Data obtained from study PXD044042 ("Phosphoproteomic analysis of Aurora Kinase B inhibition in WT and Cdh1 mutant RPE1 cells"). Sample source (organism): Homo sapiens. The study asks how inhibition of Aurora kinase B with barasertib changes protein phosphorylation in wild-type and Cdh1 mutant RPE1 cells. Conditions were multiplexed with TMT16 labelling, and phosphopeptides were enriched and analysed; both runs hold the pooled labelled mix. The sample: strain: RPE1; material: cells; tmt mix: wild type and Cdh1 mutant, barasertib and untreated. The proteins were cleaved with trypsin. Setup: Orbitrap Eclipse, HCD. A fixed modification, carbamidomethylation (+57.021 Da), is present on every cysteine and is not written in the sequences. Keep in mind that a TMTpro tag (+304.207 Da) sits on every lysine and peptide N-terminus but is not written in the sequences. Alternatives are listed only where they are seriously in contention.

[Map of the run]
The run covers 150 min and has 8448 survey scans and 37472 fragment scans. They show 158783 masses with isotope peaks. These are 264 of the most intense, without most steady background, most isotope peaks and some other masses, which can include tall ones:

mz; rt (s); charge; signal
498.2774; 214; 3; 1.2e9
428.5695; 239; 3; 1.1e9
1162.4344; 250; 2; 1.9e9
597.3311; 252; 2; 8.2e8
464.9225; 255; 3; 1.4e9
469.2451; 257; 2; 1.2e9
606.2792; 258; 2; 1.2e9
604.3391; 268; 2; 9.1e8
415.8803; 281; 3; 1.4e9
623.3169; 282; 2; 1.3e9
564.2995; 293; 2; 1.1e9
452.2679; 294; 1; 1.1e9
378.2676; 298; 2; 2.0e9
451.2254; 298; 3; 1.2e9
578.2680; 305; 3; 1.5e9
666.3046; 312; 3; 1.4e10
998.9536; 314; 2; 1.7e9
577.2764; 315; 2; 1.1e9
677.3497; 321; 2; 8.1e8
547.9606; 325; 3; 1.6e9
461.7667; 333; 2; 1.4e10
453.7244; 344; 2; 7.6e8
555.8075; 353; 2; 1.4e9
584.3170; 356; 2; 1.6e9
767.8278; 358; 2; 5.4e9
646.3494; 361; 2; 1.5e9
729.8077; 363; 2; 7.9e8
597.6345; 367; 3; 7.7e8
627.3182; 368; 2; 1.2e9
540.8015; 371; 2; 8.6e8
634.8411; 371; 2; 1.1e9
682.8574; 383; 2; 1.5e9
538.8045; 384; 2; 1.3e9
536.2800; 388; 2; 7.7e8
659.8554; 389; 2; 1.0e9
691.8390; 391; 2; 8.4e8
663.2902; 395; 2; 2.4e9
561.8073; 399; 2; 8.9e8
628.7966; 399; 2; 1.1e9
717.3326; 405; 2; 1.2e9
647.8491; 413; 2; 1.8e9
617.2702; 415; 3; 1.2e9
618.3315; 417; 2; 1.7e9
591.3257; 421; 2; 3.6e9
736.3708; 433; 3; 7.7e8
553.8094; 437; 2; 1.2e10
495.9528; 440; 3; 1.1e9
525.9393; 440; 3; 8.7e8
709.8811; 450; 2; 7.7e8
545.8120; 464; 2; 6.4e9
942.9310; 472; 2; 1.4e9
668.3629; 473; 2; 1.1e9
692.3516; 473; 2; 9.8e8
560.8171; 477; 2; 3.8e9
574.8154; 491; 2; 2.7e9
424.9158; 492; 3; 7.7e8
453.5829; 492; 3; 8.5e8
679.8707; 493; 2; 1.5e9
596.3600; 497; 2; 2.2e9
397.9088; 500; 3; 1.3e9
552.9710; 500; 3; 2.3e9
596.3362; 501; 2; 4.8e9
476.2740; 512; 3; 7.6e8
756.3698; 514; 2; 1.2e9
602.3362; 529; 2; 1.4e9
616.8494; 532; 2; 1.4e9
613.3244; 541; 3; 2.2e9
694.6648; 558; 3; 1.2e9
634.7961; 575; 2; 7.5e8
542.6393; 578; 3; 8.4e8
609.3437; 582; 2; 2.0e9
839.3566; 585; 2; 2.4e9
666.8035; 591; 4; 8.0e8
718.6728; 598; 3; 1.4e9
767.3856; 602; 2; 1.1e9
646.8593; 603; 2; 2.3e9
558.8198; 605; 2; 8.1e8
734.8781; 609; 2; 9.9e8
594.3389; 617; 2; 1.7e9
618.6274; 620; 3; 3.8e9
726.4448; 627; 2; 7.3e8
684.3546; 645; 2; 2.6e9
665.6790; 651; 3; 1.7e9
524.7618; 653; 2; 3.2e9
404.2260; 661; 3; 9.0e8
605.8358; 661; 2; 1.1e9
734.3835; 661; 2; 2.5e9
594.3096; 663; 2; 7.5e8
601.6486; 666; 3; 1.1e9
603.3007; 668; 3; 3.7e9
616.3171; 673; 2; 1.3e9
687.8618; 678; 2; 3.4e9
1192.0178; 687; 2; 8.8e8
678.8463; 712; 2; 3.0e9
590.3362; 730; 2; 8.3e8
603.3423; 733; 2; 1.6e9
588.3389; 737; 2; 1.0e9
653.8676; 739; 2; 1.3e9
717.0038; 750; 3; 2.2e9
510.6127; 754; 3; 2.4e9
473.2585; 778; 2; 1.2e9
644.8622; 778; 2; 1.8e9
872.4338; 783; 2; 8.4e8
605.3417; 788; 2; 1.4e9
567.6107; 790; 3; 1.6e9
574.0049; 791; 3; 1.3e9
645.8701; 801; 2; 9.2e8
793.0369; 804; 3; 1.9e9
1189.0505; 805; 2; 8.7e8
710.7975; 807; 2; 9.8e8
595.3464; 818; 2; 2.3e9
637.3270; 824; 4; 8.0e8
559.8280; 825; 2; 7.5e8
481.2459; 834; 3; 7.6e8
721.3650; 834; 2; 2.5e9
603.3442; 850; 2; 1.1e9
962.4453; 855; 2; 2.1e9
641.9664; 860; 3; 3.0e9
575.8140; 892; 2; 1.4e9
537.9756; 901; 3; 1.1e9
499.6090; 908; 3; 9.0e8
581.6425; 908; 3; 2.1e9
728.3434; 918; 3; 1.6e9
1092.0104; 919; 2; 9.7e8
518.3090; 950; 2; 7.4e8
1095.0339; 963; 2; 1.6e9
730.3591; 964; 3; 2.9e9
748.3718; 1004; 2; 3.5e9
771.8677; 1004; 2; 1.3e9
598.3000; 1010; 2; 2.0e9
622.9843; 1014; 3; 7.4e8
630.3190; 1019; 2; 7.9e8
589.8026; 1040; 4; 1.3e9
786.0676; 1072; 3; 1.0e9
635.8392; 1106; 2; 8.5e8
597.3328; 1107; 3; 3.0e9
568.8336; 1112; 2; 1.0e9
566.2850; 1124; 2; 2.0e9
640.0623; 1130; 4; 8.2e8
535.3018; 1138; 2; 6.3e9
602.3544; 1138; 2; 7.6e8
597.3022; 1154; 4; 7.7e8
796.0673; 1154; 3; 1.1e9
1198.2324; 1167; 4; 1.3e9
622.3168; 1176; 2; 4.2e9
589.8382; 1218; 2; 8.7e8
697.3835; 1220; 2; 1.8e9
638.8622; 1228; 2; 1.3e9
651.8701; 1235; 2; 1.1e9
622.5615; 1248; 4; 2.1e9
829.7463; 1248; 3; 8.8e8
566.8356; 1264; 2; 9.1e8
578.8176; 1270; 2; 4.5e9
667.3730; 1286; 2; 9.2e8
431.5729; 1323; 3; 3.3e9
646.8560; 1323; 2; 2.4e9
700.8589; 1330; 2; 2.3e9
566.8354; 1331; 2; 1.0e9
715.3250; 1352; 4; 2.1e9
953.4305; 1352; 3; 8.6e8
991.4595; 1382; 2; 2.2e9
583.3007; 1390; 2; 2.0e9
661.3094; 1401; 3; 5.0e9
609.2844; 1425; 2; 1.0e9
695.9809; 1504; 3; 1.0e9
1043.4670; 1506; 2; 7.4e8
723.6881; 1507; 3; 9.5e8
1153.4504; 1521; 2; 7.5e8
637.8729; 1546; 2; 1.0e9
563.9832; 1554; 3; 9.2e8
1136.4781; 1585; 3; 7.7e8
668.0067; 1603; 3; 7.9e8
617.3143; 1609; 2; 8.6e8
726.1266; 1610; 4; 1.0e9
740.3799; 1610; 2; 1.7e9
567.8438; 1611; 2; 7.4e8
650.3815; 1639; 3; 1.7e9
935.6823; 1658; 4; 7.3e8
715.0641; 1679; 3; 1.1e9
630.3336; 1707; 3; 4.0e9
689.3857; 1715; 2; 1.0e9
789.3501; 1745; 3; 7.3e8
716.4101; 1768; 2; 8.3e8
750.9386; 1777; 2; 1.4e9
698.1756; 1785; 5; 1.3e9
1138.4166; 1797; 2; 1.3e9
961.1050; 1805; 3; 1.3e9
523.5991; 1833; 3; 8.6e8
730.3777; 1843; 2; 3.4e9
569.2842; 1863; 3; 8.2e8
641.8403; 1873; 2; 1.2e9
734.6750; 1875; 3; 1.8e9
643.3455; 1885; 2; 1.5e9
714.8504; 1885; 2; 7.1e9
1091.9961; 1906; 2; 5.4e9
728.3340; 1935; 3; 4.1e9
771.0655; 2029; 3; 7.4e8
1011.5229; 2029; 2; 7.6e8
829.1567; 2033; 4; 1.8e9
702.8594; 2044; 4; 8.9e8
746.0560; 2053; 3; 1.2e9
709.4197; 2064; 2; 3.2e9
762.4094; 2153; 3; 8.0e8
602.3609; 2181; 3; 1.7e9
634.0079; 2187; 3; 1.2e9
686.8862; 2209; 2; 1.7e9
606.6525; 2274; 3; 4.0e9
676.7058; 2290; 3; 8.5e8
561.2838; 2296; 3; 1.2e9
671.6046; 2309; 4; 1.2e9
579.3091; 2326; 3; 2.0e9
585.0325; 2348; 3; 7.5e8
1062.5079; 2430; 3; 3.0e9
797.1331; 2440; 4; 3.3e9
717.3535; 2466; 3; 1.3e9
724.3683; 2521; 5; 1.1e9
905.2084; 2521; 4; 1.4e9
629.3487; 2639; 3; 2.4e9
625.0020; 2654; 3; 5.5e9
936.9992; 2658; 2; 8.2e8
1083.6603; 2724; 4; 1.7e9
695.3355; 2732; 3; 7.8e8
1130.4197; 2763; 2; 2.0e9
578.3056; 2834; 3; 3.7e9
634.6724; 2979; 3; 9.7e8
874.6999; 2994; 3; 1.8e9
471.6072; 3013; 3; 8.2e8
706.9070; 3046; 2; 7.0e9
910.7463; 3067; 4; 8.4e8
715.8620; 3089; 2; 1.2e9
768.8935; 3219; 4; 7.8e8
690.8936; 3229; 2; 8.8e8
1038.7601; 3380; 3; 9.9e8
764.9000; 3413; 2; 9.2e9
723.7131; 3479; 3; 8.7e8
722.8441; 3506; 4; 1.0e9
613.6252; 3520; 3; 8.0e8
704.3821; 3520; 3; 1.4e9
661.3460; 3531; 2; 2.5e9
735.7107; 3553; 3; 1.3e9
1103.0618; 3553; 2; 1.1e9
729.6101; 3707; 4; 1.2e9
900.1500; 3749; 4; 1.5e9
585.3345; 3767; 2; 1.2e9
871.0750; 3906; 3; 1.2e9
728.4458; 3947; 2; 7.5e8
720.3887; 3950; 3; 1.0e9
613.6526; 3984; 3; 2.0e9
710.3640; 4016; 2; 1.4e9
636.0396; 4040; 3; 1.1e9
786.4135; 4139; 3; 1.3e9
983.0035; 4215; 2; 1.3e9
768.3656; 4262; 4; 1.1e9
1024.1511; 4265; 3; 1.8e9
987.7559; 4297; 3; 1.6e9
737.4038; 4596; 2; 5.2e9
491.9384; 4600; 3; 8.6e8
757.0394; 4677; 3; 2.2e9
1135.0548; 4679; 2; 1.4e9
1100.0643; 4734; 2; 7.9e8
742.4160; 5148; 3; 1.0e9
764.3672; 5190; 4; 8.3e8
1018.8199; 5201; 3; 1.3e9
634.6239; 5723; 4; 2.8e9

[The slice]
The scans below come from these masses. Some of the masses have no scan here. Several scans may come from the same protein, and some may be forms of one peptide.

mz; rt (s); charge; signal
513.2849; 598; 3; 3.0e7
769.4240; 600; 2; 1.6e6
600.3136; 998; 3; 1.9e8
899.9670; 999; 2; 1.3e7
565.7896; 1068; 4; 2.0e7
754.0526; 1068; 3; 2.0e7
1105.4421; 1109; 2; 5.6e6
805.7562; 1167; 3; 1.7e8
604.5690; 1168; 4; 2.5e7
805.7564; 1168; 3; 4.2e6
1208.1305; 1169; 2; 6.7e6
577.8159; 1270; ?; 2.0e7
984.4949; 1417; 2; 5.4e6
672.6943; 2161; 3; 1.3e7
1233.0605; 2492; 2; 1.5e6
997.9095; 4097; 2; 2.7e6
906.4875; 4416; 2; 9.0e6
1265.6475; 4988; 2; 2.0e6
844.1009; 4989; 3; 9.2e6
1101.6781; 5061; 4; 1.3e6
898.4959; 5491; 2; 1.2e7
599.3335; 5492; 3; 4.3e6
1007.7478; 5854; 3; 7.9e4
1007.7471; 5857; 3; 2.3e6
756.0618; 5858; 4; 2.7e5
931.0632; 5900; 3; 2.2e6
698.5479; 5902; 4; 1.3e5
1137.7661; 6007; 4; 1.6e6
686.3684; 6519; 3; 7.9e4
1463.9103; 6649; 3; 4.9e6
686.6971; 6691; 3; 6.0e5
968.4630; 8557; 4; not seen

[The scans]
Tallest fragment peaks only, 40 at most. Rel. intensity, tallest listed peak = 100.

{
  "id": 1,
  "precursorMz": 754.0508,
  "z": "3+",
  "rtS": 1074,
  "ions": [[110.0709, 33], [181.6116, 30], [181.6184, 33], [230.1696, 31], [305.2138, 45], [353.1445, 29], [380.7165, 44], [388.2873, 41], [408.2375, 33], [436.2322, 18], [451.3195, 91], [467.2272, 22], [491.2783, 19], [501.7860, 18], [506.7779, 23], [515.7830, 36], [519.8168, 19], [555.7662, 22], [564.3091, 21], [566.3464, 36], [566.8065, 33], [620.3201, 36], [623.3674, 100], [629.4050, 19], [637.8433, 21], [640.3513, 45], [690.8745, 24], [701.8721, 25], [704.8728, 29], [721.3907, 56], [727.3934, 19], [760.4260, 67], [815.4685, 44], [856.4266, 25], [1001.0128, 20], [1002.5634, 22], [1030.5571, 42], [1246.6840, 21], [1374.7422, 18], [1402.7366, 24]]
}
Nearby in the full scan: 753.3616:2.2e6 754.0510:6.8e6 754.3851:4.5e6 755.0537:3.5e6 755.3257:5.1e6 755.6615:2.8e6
Best candidate: RVS[Phospho]ADSQPFQHGDK
Est. probability: 99%
Fragment assignments: y1 at 451.3195, y2 at 566.3464, y3 at 623.3674, y4 at 760.4260, y4(2+) at 380.7165, y7(2+) at 566.8065, y5-NH3(2+) at 436.2322, b3-H3PO4 at 629.4050, b5-H3PO4 at 815.4685, b5-H3PO4(2+) at 408.2375, b7-H3PO4 at 1030.5571, b7-H3PO4(2+) at 515.7830, b7-H2O(2+) at 555.7662, b8-H3PO4(2+) at 564.3091, b9-H3PO4(2+) at 637.8433, b10-H3PO4 at 1402.7366, b10-H3PO4(2+) at 701.8721, b13-H3PO4(2+) at 856.4266, p-H3PO4(3+) at 721.3907, imm(H) at 110.0709, intact tag at 305.2138

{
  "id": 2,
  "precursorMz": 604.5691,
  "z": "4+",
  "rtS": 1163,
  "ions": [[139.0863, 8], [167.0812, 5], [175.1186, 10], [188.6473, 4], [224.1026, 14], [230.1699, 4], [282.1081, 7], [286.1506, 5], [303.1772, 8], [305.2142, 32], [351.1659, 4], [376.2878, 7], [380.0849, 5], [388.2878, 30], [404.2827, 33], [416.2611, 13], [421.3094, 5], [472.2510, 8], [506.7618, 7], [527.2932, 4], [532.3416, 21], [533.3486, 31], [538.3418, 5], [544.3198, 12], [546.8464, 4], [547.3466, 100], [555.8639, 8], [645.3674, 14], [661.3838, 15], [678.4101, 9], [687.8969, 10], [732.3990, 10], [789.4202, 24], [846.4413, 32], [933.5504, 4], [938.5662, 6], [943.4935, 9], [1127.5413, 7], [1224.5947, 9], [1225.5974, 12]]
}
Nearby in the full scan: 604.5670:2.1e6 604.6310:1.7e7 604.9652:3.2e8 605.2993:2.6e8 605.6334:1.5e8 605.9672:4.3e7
Best candidate: VQEKPDS[Phospho]PGGSTQIQR
Est. probability: 99%
Fragment assignments: y1 at 175.1186, y2 at 303.1772, y3 at 416.2611, y4 at 544.3198, y5 at 645.3674, y6 at 732.3990, y7 at 789.4202, y8 at 846.4413, y9 at 943.4935, y9(2+) at 472.2510, b1 at 404.2827, b2 at 532.3416, b3 at 661.3838, b4(2+) at 547.3466, y2-NH3 at 286.1506, y4-NH3 at 527.2932, y10-H3PO4(2+) at 506.7618, y11-H3PO4 at 1127.5413, y12-H3PO4 at 1224.5947, b4-H2O(2+) at 538.3418, b7-H3PO4(2+) at 687.8969, a1 at 376.2878, PDS[Phospho] internal at 380.0849, intact tag at 305.2142, y12-H3PO4 13C at 1225.5974

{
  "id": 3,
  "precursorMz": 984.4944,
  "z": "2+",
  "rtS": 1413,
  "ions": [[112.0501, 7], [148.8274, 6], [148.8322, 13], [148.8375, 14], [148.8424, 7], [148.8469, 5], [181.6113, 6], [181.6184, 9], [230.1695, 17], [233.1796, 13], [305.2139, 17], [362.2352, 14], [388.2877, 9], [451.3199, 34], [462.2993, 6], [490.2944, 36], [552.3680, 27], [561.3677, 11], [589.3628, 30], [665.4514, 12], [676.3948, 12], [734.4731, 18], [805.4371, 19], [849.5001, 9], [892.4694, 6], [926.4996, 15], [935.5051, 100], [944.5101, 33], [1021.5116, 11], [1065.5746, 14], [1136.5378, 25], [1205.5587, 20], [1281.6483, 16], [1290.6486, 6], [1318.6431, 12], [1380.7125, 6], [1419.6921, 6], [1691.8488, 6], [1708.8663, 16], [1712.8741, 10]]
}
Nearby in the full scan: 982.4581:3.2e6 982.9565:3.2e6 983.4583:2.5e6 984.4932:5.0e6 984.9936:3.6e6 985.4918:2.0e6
Best candidate: GQVSESEDS[Phospho]ITK
Est. probability: 99%
Fragment assignments: y1 at 451.3199, y2 at 552.3680, y3 at 665.4514, b1 at 362.2352, b2 at 490.2944, b3 at 589.3628, b4 at 676.3948, b5 at 805.4371, b6 at 892.4694, b7 at 1021.5116, b8 at 1136.5378, y4-H3PO4 at 734.4731, y5-H3PO4 at 849.5001, y7-H3PO4 at 1065.5746, y9-H3PO4 at 1281.6483, y10-H3PO4 at 1380.7125, b9-H3PO4 at 1205.5587, b10-H3PO4 at 1318.6431, b11-H3PO4 at 1419.6921, a2 at 462.2993, a3 at 561.3677, p-H3PO4(2+) at 935.5051, intact tag at 305.2139

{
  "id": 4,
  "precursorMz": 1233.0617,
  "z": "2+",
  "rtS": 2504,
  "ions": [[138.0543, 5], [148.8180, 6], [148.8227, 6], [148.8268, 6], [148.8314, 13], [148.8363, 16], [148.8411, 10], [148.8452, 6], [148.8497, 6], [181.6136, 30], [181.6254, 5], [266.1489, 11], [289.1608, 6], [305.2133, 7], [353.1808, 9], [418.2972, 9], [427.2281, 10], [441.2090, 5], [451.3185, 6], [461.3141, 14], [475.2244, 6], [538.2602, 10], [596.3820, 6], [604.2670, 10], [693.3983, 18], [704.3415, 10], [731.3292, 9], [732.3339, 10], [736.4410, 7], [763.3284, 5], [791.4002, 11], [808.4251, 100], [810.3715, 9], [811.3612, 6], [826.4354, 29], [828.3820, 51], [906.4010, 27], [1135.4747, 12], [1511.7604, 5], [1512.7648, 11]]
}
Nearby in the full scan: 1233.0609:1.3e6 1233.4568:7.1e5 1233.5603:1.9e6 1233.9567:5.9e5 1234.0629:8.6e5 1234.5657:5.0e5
Best candidate: RYS[Phospho]DPPTYCLPPASGQTNG
Est. probability: 65%
Competing matches: RYSDPPT[Phospho]YCLPPASGQTNG 15%; RYSDPPTY[Phospho]CLPPASGQTNG 10%
The doubt is over which residue is modified.
Fragment assignments (top candidate): y8 at 731.3292, y9 at 828.3820, b1 at 461.3141, b4 at 906.4010, y9-H2O at 810.3715, y9-NH3 at 811.3612, b3-H3PO4 at 693.3983, b4-H3PO4 at 808.4251, a2 at 596.3820, PPA internal at 266.1489, PPAS internal at 353.1808, PASGQ internal at 441.2090, PPASGQ internal at 538.2602, PPTYCL internal at 732.3339, intact tag at 305.2133

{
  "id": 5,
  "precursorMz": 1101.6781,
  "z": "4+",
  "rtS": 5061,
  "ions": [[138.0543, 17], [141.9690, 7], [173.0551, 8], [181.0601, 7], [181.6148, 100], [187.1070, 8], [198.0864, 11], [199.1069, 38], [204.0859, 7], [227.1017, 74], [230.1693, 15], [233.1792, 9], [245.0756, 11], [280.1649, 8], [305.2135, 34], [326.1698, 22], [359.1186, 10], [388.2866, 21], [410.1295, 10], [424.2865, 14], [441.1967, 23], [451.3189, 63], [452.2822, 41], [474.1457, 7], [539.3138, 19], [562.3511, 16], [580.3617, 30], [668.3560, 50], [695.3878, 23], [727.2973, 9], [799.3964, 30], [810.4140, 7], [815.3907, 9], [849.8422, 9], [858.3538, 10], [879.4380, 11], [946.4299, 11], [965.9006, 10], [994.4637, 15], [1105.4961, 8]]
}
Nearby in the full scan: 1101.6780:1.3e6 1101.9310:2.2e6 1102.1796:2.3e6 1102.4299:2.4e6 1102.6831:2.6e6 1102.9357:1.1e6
Best candidate: no peptide assigned

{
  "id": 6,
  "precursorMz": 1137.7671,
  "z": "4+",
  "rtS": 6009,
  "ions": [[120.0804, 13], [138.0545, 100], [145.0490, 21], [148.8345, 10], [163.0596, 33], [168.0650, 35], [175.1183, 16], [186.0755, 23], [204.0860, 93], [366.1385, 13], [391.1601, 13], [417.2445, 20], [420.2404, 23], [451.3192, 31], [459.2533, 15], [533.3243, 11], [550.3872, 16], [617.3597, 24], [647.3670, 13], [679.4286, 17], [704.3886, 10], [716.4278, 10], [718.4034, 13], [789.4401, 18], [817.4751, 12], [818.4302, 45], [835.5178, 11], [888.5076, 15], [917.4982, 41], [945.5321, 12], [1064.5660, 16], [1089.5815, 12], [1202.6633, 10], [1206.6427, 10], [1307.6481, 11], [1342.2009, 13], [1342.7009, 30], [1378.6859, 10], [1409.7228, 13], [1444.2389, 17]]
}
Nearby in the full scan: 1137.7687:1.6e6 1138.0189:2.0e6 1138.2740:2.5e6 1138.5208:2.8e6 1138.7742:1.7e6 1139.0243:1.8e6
Best candidate: not identified

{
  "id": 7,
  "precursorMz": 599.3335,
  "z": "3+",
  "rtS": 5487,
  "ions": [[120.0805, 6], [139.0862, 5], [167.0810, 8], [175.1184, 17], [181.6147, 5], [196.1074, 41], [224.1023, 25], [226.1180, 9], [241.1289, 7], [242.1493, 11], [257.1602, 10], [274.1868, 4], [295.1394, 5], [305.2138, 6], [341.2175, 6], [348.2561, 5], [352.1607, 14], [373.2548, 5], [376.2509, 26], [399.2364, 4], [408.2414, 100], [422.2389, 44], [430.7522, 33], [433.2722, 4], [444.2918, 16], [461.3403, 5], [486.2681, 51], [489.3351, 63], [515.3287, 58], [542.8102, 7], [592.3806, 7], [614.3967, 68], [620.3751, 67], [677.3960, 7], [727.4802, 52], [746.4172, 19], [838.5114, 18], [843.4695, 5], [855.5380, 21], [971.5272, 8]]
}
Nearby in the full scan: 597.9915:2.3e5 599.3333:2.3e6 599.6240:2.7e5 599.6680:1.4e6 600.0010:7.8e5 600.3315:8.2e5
Best candidate: ALMGS[Phospho]PQLVAAVVR
Est. probability: 99%
Fragment assignments: y1 at 175.1184, y2 at 274.1868, y3 at 373.2548, y4 at 444.2918, y5 at 515.3287, y6 at 614.3967, y7 at 727.4802, y8 at 855.5380, b1 at 376.2509, b2 at 489.3351, b3 at 620.3751, b4 at 677.3960, y2-NH3 at 257.1602, y8-NH3 at 838.5114, b5-H3PO4 at 746.4172, b6-H3PO4 at 843.4695, b7-H3PO4 at 971.5272, a1 at 348.2561, a2 at 461.3403, a3 at 592.3806, PQ internal at 226.1180, QL internal at 242.1493, QLV internal at 341.2175, intact tag at 305.2138

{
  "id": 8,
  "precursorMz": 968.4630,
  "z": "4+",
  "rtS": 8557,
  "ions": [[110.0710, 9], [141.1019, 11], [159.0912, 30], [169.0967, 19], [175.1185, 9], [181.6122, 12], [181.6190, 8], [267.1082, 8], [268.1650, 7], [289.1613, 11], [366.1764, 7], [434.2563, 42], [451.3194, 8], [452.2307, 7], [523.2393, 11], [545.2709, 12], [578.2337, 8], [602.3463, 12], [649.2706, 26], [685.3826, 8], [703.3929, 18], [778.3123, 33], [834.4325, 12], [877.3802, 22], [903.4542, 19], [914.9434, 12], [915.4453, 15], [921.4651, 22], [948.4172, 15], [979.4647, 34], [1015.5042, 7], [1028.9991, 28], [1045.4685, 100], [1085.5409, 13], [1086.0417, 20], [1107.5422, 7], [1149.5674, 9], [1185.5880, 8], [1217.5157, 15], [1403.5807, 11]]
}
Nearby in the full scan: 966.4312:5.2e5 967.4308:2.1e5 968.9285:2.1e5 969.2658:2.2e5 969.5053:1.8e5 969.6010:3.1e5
Best candidate: EPATMSWLEENVHEVLQAVDAGDPAVEACENR
Est. probability: 99%
Fragment assignments: y1 at 175.1185, y2 at 289.1613, y4 at 578.2337, y5 at 649.2706, y6 at 778.3123, y7 at 877.3802, y8 at 948.4172, y9 at 1045.4685, y9(2+) at 523.2393, y11 at 1217.5157, y13 at 1403.5807, b1 at 434.2563, b3 at 602.3463, b4 at 703.3929, b5 at 834.4325, b6 at 921.4651, b7 at 1107.5422, b13(2+) at 914.9434, b14(2+) at 979.4647, b15(2+) at 1028.9991, b16(2+) at 1085.5409, b17(2+) at 1149.5674, b4-H2O at 685.3826, b6-H2O at 903.4542, PA-CO internal at 141.1019, PA internal at 169.0967, HE internal at 267.1082, PAV internal at 268.1650, VHE internal at 366.1764, imm(H) at 110.0710, imm(W) at 159.0912, b13(2+) 13C at 915.4453, b16(2+) 13C at 1086.0417

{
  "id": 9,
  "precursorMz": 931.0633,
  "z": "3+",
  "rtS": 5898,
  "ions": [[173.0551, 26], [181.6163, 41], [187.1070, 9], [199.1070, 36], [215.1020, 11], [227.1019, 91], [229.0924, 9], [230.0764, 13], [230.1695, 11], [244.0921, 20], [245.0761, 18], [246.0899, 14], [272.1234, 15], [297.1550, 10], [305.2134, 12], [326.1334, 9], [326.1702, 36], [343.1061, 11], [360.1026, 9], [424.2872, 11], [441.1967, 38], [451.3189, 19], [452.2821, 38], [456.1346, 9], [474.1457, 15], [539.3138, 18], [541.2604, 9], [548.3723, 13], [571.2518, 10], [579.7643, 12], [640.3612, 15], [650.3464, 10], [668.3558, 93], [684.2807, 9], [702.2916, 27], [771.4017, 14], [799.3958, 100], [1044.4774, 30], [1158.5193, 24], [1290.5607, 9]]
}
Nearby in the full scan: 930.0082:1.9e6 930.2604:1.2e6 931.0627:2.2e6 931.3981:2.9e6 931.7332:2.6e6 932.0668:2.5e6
Best candidate: FSEMMNNMGGDEDVDLPEVDGAD
Est. probability: 90%
Fragment assignments: y7 at 702.2916, b1 at 452.2821, b2 at 539.3138, b3 at 668.3558, b4 at 799.3958, b6 at 1044.4774, b7 at 1158.5193, y3-H2O at 244.0921, y7-H2O at 684.2807, b3-H2O at 650.3464, a1 at 424.2872, a3 at 640.3612, a4 at 771.4017, GD internal at 173.0551, DV-CO internal at 187.1070, PE-CO internal at 199.1070, DV internal at 215.1020, PE internal at 227.1019, NN internal at 229.0924, GGD internal at 230.0764, DE internal at 245.0761, MN internal at 246.0899, VDG internal at 272.1234, DLP internal at 326.1702, DED internal at 360.1026, PEVD internal at 441.1967, intact tag at 305.2134

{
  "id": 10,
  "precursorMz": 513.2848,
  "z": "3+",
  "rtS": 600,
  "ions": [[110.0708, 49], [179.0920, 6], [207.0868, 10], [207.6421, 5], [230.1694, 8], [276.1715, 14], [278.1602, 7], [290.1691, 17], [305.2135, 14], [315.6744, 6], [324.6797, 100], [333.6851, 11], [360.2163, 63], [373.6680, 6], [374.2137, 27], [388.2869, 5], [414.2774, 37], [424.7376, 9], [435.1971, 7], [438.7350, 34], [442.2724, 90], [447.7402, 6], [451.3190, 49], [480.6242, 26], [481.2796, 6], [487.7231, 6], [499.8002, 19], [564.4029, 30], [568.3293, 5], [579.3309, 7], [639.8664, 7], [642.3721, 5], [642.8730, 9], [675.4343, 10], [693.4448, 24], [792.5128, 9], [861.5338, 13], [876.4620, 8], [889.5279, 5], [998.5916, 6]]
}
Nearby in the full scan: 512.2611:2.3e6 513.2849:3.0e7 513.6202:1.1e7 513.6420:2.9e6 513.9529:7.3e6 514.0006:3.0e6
Best candidate: HHS[Phospho]VEIK
Est. probability: 99%
Fragment assignments: y1 at 451.3190, y2 at 564.4029, y3 at 693.4448, y4 at 792.5128, b1 at 442.2724, b2 at 579.3309, b2(2+) at 290.1691, b3(2+) at 373.6680, b5(2+) at 487.7231, y3-H2O at 675.4343, y5-H3PO4 at 861.5338, y6-H3PO4 at 998.5916, y6-H3PO4(2+) at 499.8002, b3-H3PO4(2+) at 324.6797, b4-H3PO4(2+) at 374.2137, b5-H3PO4 at 876.4620, b5-H3PO4(2+) at 438.7350, a1 at 414.2774, p-H3PO4(3+) at 480.6242, imm(H) at 110.0708, intact tag at 305.2135

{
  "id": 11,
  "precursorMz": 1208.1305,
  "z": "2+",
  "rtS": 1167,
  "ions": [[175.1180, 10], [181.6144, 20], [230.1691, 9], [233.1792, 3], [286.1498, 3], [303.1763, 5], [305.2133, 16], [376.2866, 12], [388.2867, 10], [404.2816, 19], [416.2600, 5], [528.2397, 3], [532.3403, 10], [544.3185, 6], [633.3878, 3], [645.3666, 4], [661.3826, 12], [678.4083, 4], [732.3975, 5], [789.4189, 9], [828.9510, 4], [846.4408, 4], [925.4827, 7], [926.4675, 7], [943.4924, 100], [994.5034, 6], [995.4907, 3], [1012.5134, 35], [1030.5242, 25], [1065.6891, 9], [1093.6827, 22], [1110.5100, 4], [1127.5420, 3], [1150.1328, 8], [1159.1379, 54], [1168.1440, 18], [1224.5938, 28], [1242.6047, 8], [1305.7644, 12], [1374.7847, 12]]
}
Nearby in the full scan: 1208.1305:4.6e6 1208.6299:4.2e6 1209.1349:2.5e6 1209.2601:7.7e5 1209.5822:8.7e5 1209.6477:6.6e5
Same neutral mass as scan 2, in a different charge state and at about the same time. The peaks in common include that scan's y2, y3, y4, y5, y6, y7, y8 and y9.
Best candidate: VQEKPDS[Phospho]PGGSTQIQR
Est. probability: 99%
Fragment assignments: y1 at 175.1180, y2 at 303.1763, y3 at 416.2600, y4 at 544.3185, y5 at 645.3666, y6 at 732.3975, y7 at 789.4189, y8 at 846.4408, y9 at 943.4924, b1 at 404.2816, b2 at 532.3403, b3 at 661.3826, b4 at 1093.6827, b6 at 1305.7644, y2-NH3 at 286.1498, y9-H2O at 925.4827, y9-NH3 at 926.4675, y10-H3PO4 at 1012.5134, y11-H3PO4 at 1127.5420, y12-H3PO4 at 1224.5938, y13-H3PO4(2+) at 828.9510, b7-H3PO4 at 1374.7847, a1 at 376.2866, a3 at 633.3878, a4 at 1065.6891, p-H3PO4(2+) at 1159.1379, PGGSTQ internal at 528.2397, intact tag at 305.2133

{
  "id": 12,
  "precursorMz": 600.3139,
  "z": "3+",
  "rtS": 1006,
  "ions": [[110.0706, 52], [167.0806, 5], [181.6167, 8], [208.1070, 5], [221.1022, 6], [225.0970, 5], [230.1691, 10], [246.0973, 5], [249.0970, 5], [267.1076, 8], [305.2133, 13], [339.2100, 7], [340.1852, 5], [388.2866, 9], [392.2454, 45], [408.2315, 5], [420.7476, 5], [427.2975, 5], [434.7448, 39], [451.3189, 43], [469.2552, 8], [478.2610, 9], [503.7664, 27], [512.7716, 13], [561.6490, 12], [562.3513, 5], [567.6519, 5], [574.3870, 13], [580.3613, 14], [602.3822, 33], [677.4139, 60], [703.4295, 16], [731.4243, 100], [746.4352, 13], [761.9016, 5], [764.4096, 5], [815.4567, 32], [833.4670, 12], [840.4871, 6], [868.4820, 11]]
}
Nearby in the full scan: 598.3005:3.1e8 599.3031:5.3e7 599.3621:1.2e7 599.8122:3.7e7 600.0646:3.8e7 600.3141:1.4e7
Best candidate: SPLEHSS[Phospho]PEK
Est. probability: 95%
Fragment assignments: y1 at 451.3189, y2 at 580.3613, y3 at 677.4139, y3(2+) at 339.2100, b1 at 392.2454, b3 at 602.3822, b4 at 731.4243, b5 at 868.4820, b5(2+) at 434.7448, b6(2+) at 478.2610, y2-H2O at 562.3513, y4-H3PO4 at 746.4352, y5-H3PO4 at 833.4670, b6-H2O(2+) at 469.2552, b7-H3PO4(2+) at 512.7716, a3 at 574.3870, a4 at 703.4295, a5 at 840.4871, p-H3PO4(3+) at 567.6519, HS internal at 225.0970, EH-H2O internal at 249.0970, EH internal at 267.1076, PLE internal at 340.1852, imm(H) at 110.0706, intact tag at 305.2133

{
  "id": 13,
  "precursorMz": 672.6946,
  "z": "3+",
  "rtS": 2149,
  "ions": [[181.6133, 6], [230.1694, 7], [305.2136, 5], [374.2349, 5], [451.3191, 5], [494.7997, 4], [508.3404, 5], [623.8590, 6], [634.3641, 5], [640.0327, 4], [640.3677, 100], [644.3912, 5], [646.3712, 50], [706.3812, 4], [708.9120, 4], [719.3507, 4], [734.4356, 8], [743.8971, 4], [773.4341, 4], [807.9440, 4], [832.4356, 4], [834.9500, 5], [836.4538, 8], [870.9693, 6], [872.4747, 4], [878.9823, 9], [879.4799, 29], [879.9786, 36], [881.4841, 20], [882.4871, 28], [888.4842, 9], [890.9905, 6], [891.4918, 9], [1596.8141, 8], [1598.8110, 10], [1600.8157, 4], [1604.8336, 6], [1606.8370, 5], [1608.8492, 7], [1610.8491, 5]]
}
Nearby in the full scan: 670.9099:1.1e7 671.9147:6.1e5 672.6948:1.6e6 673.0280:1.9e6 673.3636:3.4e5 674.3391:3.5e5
Best candidate: S[Phospho]EESIVPRPEGK
Est. probability: 65%
Competing matches: SEES[Phospho]IVPRPEGK 25%
The doubt is over which residue is modified.
Fragment assignments (top candidate): y1 at 451.3191, y2 at 508.3404, y4 at 734.4356, b4-H3PO4 at 719.3507, b5-H3PO4 at 832.4356, p-H3PO4(3+) at 640.0327, intact tag at 305.2136

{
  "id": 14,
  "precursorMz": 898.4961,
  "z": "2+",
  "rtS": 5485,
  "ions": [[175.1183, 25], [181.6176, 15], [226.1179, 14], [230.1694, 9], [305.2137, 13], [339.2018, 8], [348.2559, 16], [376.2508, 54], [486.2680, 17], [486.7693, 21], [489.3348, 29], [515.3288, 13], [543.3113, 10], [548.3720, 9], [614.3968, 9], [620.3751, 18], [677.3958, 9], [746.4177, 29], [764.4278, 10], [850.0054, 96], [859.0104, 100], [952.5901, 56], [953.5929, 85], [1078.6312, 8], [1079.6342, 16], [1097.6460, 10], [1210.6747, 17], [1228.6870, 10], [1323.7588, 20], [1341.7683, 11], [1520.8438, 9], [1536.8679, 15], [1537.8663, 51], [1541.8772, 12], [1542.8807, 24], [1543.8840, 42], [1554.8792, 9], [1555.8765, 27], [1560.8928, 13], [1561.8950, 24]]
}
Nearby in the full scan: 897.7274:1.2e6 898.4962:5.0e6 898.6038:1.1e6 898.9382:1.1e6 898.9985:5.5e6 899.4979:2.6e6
Same neutral mass as scan 7, in a different charge state and at about the same time. The peaks in common include scan 7's b1, b2, b3, b4, y1, y5 and y6.
Best candidate: ALMGS[Phospho]PQLVAAVVR
Est. probability: 99%
Fragment assignments: y1 at 175.1183, y5 at 515.3288, y6 at 614.3968, y9 at 952.5901, b1 at 376.2508, b2 at 489.3348, b3 at 620.3751, b4 at 677.3958, y11-H3PO4 at 1078.6312, b5-H3PO4 at 746.4177, a1 at 348.2559, PQL internal at 339.2018, intact tag at 305.2137

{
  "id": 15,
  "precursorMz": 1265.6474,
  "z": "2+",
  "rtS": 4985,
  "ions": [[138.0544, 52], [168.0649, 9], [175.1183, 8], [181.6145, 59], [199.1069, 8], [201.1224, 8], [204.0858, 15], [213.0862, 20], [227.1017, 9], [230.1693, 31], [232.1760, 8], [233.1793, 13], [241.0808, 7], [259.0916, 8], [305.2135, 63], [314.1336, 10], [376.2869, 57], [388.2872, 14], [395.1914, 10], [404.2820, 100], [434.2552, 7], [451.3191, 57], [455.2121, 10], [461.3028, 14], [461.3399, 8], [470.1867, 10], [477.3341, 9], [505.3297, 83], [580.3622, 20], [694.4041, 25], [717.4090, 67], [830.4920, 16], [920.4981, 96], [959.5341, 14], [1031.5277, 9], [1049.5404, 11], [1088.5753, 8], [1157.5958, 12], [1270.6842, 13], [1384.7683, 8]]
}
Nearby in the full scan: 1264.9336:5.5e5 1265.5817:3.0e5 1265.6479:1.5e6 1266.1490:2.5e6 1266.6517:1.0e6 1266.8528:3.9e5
Best candidate: VTPDIEES[Phospho]LLEPENEK
Est. probability: 99%
Fragment assignments: y1 at 451.3191, y2 at 580.3622, y3 at 694.4041, y5 at 920.4981, y6 at 1049.5404, b1 at 404.2820, b2 at 505.3297, b4 at 717.4090, b5 at 830.4920, b6 at 959.5341, b7 at 1088.5753, y6-H2O at 1031.5277, b8-H3PO4 at 1157.5958, b9-H3PO4 at 1270.6842, a1 at 376.2869, a2 at 477.3341, TP internal at 199.1069, PD internal at 213.0862, EP internal at 227.1017, EE-H2O internal at 241.0808, EE internal at 259.0916, TPD internal at 314.1336, PDIE internal at 455.2121, EPEN internal at 470.1867, intact tag at 305.2135

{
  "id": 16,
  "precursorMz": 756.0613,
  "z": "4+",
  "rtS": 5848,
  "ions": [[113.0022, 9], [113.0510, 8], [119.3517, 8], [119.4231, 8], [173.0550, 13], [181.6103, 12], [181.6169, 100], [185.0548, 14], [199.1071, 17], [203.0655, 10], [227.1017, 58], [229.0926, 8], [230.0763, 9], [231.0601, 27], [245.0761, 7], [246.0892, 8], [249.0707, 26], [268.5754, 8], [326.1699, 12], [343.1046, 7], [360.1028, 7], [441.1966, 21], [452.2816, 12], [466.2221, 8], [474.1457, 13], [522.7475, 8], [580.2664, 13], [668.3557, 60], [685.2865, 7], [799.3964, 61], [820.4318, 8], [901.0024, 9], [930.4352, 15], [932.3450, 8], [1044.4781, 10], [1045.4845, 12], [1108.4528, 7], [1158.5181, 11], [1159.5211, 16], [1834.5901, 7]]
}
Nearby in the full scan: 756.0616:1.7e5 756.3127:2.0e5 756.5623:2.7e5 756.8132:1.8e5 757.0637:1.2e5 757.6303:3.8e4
Against scan 9, this peptide measures about 230.05 Da heavier. The peaks in common include that scan's b1, b3, b4, b6 and b7. Shifted by that mass: that scan's y7 to 932.3450 (y9 here).
Best candidate: FSEMMNNMGGDEDVDLPEVDGADDD
Est. probability: 90%
Fragment assignments: y2 at 249.0707, y9 at 932.3450, b1 at 452.2816, b3 at 668.3557, b4 at 799.3964, b5 at 930.4352, b6 at 1044.4781, b7 at 1158.5181, y2-H2O at 231.0601, y5-H2O at 474.1457, GGD internal at 230.0763, MGG internal at 246.0892, DLP internal at 326.1699, DED internal at 360.1028, PEVD internal at 441.1966, b6 13C at 1045.4845, b7 13C at 1159.5211

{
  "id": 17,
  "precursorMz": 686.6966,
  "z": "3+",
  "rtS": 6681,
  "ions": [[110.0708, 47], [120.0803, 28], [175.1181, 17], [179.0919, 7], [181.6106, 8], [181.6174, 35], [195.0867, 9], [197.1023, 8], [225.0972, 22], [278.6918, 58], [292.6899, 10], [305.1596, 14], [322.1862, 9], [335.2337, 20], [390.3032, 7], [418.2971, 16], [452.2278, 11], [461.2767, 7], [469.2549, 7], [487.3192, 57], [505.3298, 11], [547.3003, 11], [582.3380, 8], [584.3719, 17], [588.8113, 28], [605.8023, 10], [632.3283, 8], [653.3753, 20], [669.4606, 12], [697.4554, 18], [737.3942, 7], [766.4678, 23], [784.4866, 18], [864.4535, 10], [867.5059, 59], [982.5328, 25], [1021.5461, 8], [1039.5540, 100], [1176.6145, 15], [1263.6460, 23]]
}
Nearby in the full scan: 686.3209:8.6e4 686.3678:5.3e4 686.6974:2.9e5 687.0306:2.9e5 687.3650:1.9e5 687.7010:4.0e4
Best candidate: LSPIS[Phospho]HGN[Deamidated]TIALFFR
Est. probability: 90%
Fragment assignments: y1 at 175.1181, y2 at 322.1862, y3 at 469.2549, y4 at 582.3380, y5 at 653.3753, y7 at 867.5059, y8 at 982.5328, y9 at 1039.5540, y10 at 1176.6145, y10(2+) at 588.8113, b1 at 418.2971, b2 at 505.3298, y2-NH3 at 305.1596, y3-NH3 at 452.2278, y9-H2O at 1021.5461, b2-H2O at 487.3192, b3-H2O at 584.3719, b4-H2O at 697.4554, b5-H3PO4 at 784.4866, b5-H2O at 864.4535, b6-H3PO4(2+) at 461.2767, b8-H3PO4(2+) at 547.3003, a1 at 390.3032, HG internal at 195.0867, imm(H) at 110.0708, imm(F) at 120.0803

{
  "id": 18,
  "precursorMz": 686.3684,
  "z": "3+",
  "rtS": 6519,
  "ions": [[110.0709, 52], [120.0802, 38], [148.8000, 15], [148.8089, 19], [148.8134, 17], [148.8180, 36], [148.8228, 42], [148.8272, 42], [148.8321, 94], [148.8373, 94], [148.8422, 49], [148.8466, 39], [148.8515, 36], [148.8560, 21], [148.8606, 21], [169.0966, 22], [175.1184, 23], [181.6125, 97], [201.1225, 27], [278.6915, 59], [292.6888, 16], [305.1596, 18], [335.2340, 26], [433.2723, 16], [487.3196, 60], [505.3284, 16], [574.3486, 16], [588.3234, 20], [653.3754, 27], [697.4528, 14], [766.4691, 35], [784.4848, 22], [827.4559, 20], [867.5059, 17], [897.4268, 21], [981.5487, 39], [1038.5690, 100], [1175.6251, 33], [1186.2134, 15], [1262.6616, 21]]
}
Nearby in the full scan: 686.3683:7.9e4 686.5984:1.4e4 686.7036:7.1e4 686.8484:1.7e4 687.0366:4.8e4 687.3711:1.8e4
Compared with scan 17, this peptide measures about 0.98 Da lighter. Recurring here: scan 17's y1, y5 and y7. Shifted by that mass, divided by the ion's charge: scan 17's y8 to 981.5487, y9 to 1038.5690, y10 to 1175.6251, y10(2+) to 588.3234.
Best candidate: LS[Phospho]PISHGNTIALFFR
Est. probability: 99%
Fragment assignments: y1 at 175.1184, y5 at 653.3754, y7 at 867.5059, y8 at 981.5487, y9 at 1038.5690, y10 at 1175.6251, y10(2+) at 588.3234, y11 at 1262.6616, y2-NH3 at 305.1596, b2-H3PO4 at 487.3196, b4-H3PO4 at 697.4528, b5-H3PO4 at 784.4848, imm(H) at 110.0709, imm(F) at 120.0802

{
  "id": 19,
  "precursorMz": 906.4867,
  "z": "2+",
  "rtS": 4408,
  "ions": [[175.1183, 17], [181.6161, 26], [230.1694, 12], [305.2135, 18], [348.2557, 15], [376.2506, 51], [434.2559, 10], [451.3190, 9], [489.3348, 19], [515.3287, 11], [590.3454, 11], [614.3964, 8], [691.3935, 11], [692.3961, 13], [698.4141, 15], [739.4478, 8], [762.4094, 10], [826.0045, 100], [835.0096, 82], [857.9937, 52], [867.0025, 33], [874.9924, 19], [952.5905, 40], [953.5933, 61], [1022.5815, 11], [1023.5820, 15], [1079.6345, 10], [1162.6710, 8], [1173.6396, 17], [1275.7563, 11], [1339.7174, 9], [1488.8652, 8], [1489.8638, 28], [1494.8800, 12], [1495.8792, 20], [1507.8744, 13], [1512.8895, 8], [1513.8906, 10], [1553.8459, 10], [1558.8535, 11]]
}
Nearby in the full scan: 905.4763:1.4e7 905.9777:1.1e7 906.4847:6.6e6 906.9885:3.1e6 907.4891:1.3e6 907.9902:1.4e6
Compared with scan 7, this peptide measures about 15.98 Da heavier. Shared peaks include scan 7's b1, b2, y1, y5 and y6.
Best candidate: ALM[Oxidation]GS[Phospho]PQLVAAVVR
Est. probability: 70%
Competing matches: other 30%
Fragment assignments: y1 at 175.1183, y5 at 515.3287, y6 at 614.3964, y9 at 952.5905, b1 at 376.2506, b2 at 489.3348, b5-H3PO4 at 762.4094, a1 at 348.2557, intact tag at 305.2135

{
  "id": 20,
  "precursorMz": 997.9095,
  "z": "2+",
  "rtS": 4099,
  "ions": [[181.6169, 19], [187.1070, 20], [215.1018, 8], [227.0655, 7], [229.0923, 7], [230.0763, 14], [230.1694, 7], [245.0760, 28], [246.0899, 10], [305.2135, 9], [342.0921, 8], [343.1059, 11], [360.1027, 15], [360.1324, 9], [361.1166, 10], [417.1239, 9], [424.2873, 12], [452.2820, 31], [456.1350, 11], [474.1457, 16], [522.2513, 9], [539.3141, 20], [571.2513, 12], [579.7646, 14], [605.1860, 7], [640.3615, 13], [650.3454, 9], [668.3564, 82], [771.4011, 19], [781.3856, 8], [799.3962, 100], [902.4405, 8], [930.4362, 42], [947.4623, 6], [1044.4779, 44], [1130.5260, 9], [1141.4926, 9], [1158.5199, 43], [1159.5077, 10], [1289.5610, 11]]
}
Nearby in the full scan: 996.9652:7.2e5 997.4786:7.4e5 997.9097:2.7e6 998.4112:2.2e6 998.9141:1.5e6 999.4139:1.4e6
Relative to scan 9, the neutral mass is about 796.36 Da lighter. The peaks in common include scan 9's b1, b2, b3, b4, b6 and b7.
Best candidate: FSEMMNNMGGDEDVD
Est. probability: 99%
Fragment assignments: b1 at 452.2820, b2 at 539.3141, b3 at 668.3564, b4 at 799.3962, b5 at 930.4362, b6 at 1044.4779, b7 at 1158.5199, b8 at 1289.5610, y2-H2O at 215.1018, b3-H2O at 650.3454, b4-H2O at 781.3856, b7-NH3 at 1141.4926, a1 at 424.2873, a3 at 640.3615, a4 at 771.4011, a5 at 902.4405, a7 at 1130.5260, DE-H2O internal at 227.0655, NN internal at 229.0923, GGD internal at 230.0763, DE internal at 245.0760, MN internal at 246.0899, DED-H2O internal at 342.0921, DED internal at 360.1027, MNN internal at 360.1324, MGGD internal at 361.1166, GDED internal at 417.1239, intact tag at 305.2135

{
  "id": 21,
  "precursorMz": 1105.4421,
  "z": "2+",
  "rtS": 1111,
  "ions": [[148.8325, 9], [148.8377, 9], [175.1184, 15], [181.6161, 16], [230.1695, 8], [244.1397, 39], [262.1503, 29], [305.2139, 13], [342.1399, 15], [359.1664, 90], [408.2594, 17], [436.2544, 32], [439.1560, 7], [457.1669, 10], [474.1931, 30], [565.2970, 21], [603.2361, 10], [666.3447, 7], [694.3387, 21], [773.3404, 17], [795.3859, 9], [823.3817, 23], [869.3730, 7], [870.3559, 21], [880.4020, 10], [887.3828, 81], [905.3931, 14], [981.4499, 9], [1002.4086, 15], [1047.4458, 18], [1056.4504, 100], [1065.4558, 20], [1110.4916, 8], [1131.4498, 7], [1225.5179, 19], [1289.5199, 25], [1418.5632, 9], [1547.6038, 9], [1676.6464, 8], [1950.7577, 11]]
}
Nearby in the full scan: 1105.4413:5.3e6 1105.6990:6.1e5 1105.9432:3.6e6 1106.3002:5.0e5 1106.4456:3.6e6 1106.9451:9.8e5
Best candidate: MEEEGTEDNGLEDDS[Phospho]R
Est. probability: 99%
Fragment assignments: y1 at 175.1184, b1 at 436.2544, b2 at 565.2970, b3 at 694.3387, b4 at 823.3817, b5 at 880.4020, b6 at 981.4499, b7 at 1110.4916, b8 at 1225.5179, y2-H3PO4 at 244.1397, y3-H3PO4 at 359.1664, y4-H3PO4 at 474.1931, y5-H3PO4 at 603.2361, y7-H3PO4 at 773.3404, y8-H3PO4 at 887.3828, y9-H3PO4 at 1002.4086, y10-H3PO4 at 1131.4498, y12-H3PO4 at 1289.5199, y13-H3PO4 at 1418.5632, y14-H3PO4 at 1547.6038, y15-H3PO4 at 1676.6464, a1 at 408.2594, a3 at 666.3447, a4 at 795.3859, p-H3PO4(2+) at 1056.4504, intact tag at 305.2139

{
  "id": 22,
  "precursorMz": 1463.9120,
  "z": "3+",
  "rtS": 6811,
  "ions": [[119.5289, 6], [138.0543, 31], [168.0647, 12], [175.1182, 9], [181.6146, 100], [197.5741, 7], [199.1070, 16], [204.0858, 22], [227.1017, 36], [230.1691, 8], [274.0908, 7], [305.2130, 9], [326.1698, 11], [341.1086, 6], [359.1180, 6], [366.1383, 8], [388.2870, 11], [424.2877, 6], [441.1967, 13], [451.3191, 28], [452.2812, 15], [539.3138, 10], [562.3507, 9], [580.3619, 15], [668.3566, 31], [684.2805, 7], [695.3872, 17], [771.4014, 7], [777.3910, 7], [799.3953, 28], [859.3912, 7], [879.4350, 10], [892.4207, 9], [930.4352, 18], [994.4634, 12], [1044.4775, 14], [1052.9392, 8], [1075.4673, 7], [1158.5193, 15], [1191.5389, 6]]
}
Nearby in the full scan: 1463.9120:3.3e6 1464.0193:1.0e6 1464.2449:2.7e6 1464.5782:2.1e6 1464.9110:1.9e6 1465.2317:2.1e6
Compared with scan 16, this peptide measures about 1368.50 Da heavier. Shared peaks include that scan's b1, b3, b4, b5, b6 and b7.
Best candidate: FSEMMNNMGGDEDVDLPEVDGADDDS[Phospho]QDS[Phospho]DDEK
Est. probability: 90%
Fragment assignments: y1 at 451.3191, y2 at 580.3619, y3 at 695.3872, b1 at 452.2812, b2 at 539.3138, b3 at 668.3566, b4 at 799.3953, b5 at 930.4352, b6 at 1044.4775, b7 at 1158.5193, y2-H2O at 562.3507, y5-H3PO4 at 879.4350, y6-H3PO4 at 994.4634, a1 at 424.2877, a4 at 771.4014, DLP internal at 326.1698, GGDE internal at 359.1180, PEVD internal at 441.1967, intact tag at 305.2130

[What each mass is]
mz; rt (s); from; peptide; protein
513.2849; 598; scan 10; HHS[Phospho]VEIK; SAFB2
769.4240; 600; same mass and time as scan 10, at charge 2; HHS[Phospho]VEIK; SAFB2
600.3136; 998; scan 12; SPLEHSS[Phospho]PEK; MYO9B
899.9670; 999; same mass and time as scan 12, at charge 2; SPLEHSS[Phospho]PEK; MYO9B
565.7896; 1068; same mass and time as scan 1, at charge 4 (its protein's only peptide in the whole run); RVS[Phospho]ADSQPFQHGDK; MIB2 (rests on one peptide)
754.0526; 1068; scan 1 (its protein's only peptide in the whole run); RVS[Phospho]ADSQPFQHGDK; MIB2 (rests on one peptide)
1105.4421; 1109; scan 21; MEEEGTEDNGLEDDS[Phospho]R; SAFB2
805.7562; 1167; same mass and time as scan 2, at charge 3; VQEKPDS[Phospho]PGGSTQIQR; MYO9B
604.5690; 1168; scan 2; VQEKPDS[Phospho]PGGSTQIQR; MYO9B
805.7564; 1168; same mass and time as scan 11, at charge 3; VQEKPDS[Phospho]PGGSTQIQR; MYO9B
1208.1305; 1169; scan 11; VQEKPDS[Phospho]PGGSTQIQR; MYO9B
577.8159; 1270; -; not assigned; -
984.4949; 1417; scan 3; GQVSESEDS[Phospho]ITK; KIF4A
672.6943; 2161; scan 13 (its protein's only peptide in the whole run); S[Phospho]EESIVPRPEGK (site uncertain); ERMAP (rests on one peptide)
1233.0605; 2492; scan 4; RYS[Phospho]DPPTYCLPPASGQTNG (site uncertain); MYO9B
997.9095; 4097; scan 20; FSEMMNNMGGDEDVD; PTGES3
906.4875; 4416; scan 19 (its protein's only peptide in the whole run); ALM[Oxidation]GS[Phospho]PQLVAAVVR (uncertain); JUP, if the peptide is right (rests on one peptide)
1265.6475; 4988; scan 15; VTPDIEES[Phospho]LLEPENEK; SAFB2
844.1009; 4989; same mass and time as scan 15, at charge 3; VTPDIEES[Phospho]LLEPENEK; SAFB2
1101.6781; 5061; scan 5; not assigned; -
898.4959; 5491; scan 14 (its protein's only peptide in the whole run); ALMGS[Phospho]PQLVAAVVR; JUP (rests on one peptide)
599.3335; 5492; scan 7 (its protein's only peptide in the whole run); ALMGS[Phospho]PQLVAAVVR; JUP (rests on one peptide)
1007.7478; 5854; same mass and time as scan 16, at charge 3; FSEMMNNMGGDEDVDLPEVDGADDD; PTGES3
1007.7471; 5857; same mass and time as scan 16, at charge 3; FSEMMNNMGGDEDVDLPEVDGADDD; PTGES3
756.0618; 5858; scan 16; FSEMMNNMGGDEDVDLPEVDGADDD; PTGES3
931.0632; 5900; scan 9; FSEMMNNMGGDEDVDLPEVDGAD; PTGES3
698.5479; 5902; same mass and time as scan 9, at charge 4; FSEMMNNMGGDEDVDLPEVDGAD; PTGES3
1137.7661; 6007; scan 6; not assigned; -
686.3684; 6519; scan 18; LS[Phospho]PISHGNTIALFFR; TCF25
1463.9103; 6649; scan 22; FSEMMNNMGGDEDVDLPEVDGADDDS[Phospho]QDS[Phospho]DDEK; PTGES3
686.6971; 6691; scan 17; LSPIS[Phospho]HGN[Deamidated]TIALFFR; TCF25
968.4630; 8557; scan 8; EPATMSWLEENVHEVLQAVDAGDPAVEACENR; TCF25

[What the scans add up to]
- Scans 2, 4, 11 and 12: 3 peptides of Unconventional myosin-IXb (MYO9B, Q13459). These scans cover residues 1109-1118, 1284-1299 and 2139-2157 of its 2157 residues.
- Scans 8, 17 and 18: 2 peptides of Ribosome quality control complex subunit TCF25 (TCF25, Q9BQ70). These scans cover residues 512-543 and 601-615 of its 676 residues.
- Scans 9, 16, 20 and 22: 4 peptides of Prostaglandin E synthase 3 (PTGES3, Q15185). These scans cover residues 123-155 of its 160 residues.
- Scans 10, 15 and 21: 3 peptides of Scaffold attachment factor B2 (SAFB2, Q14151). These scans cover residues 95-110, 200-215 and 511-517 of its 953 residues.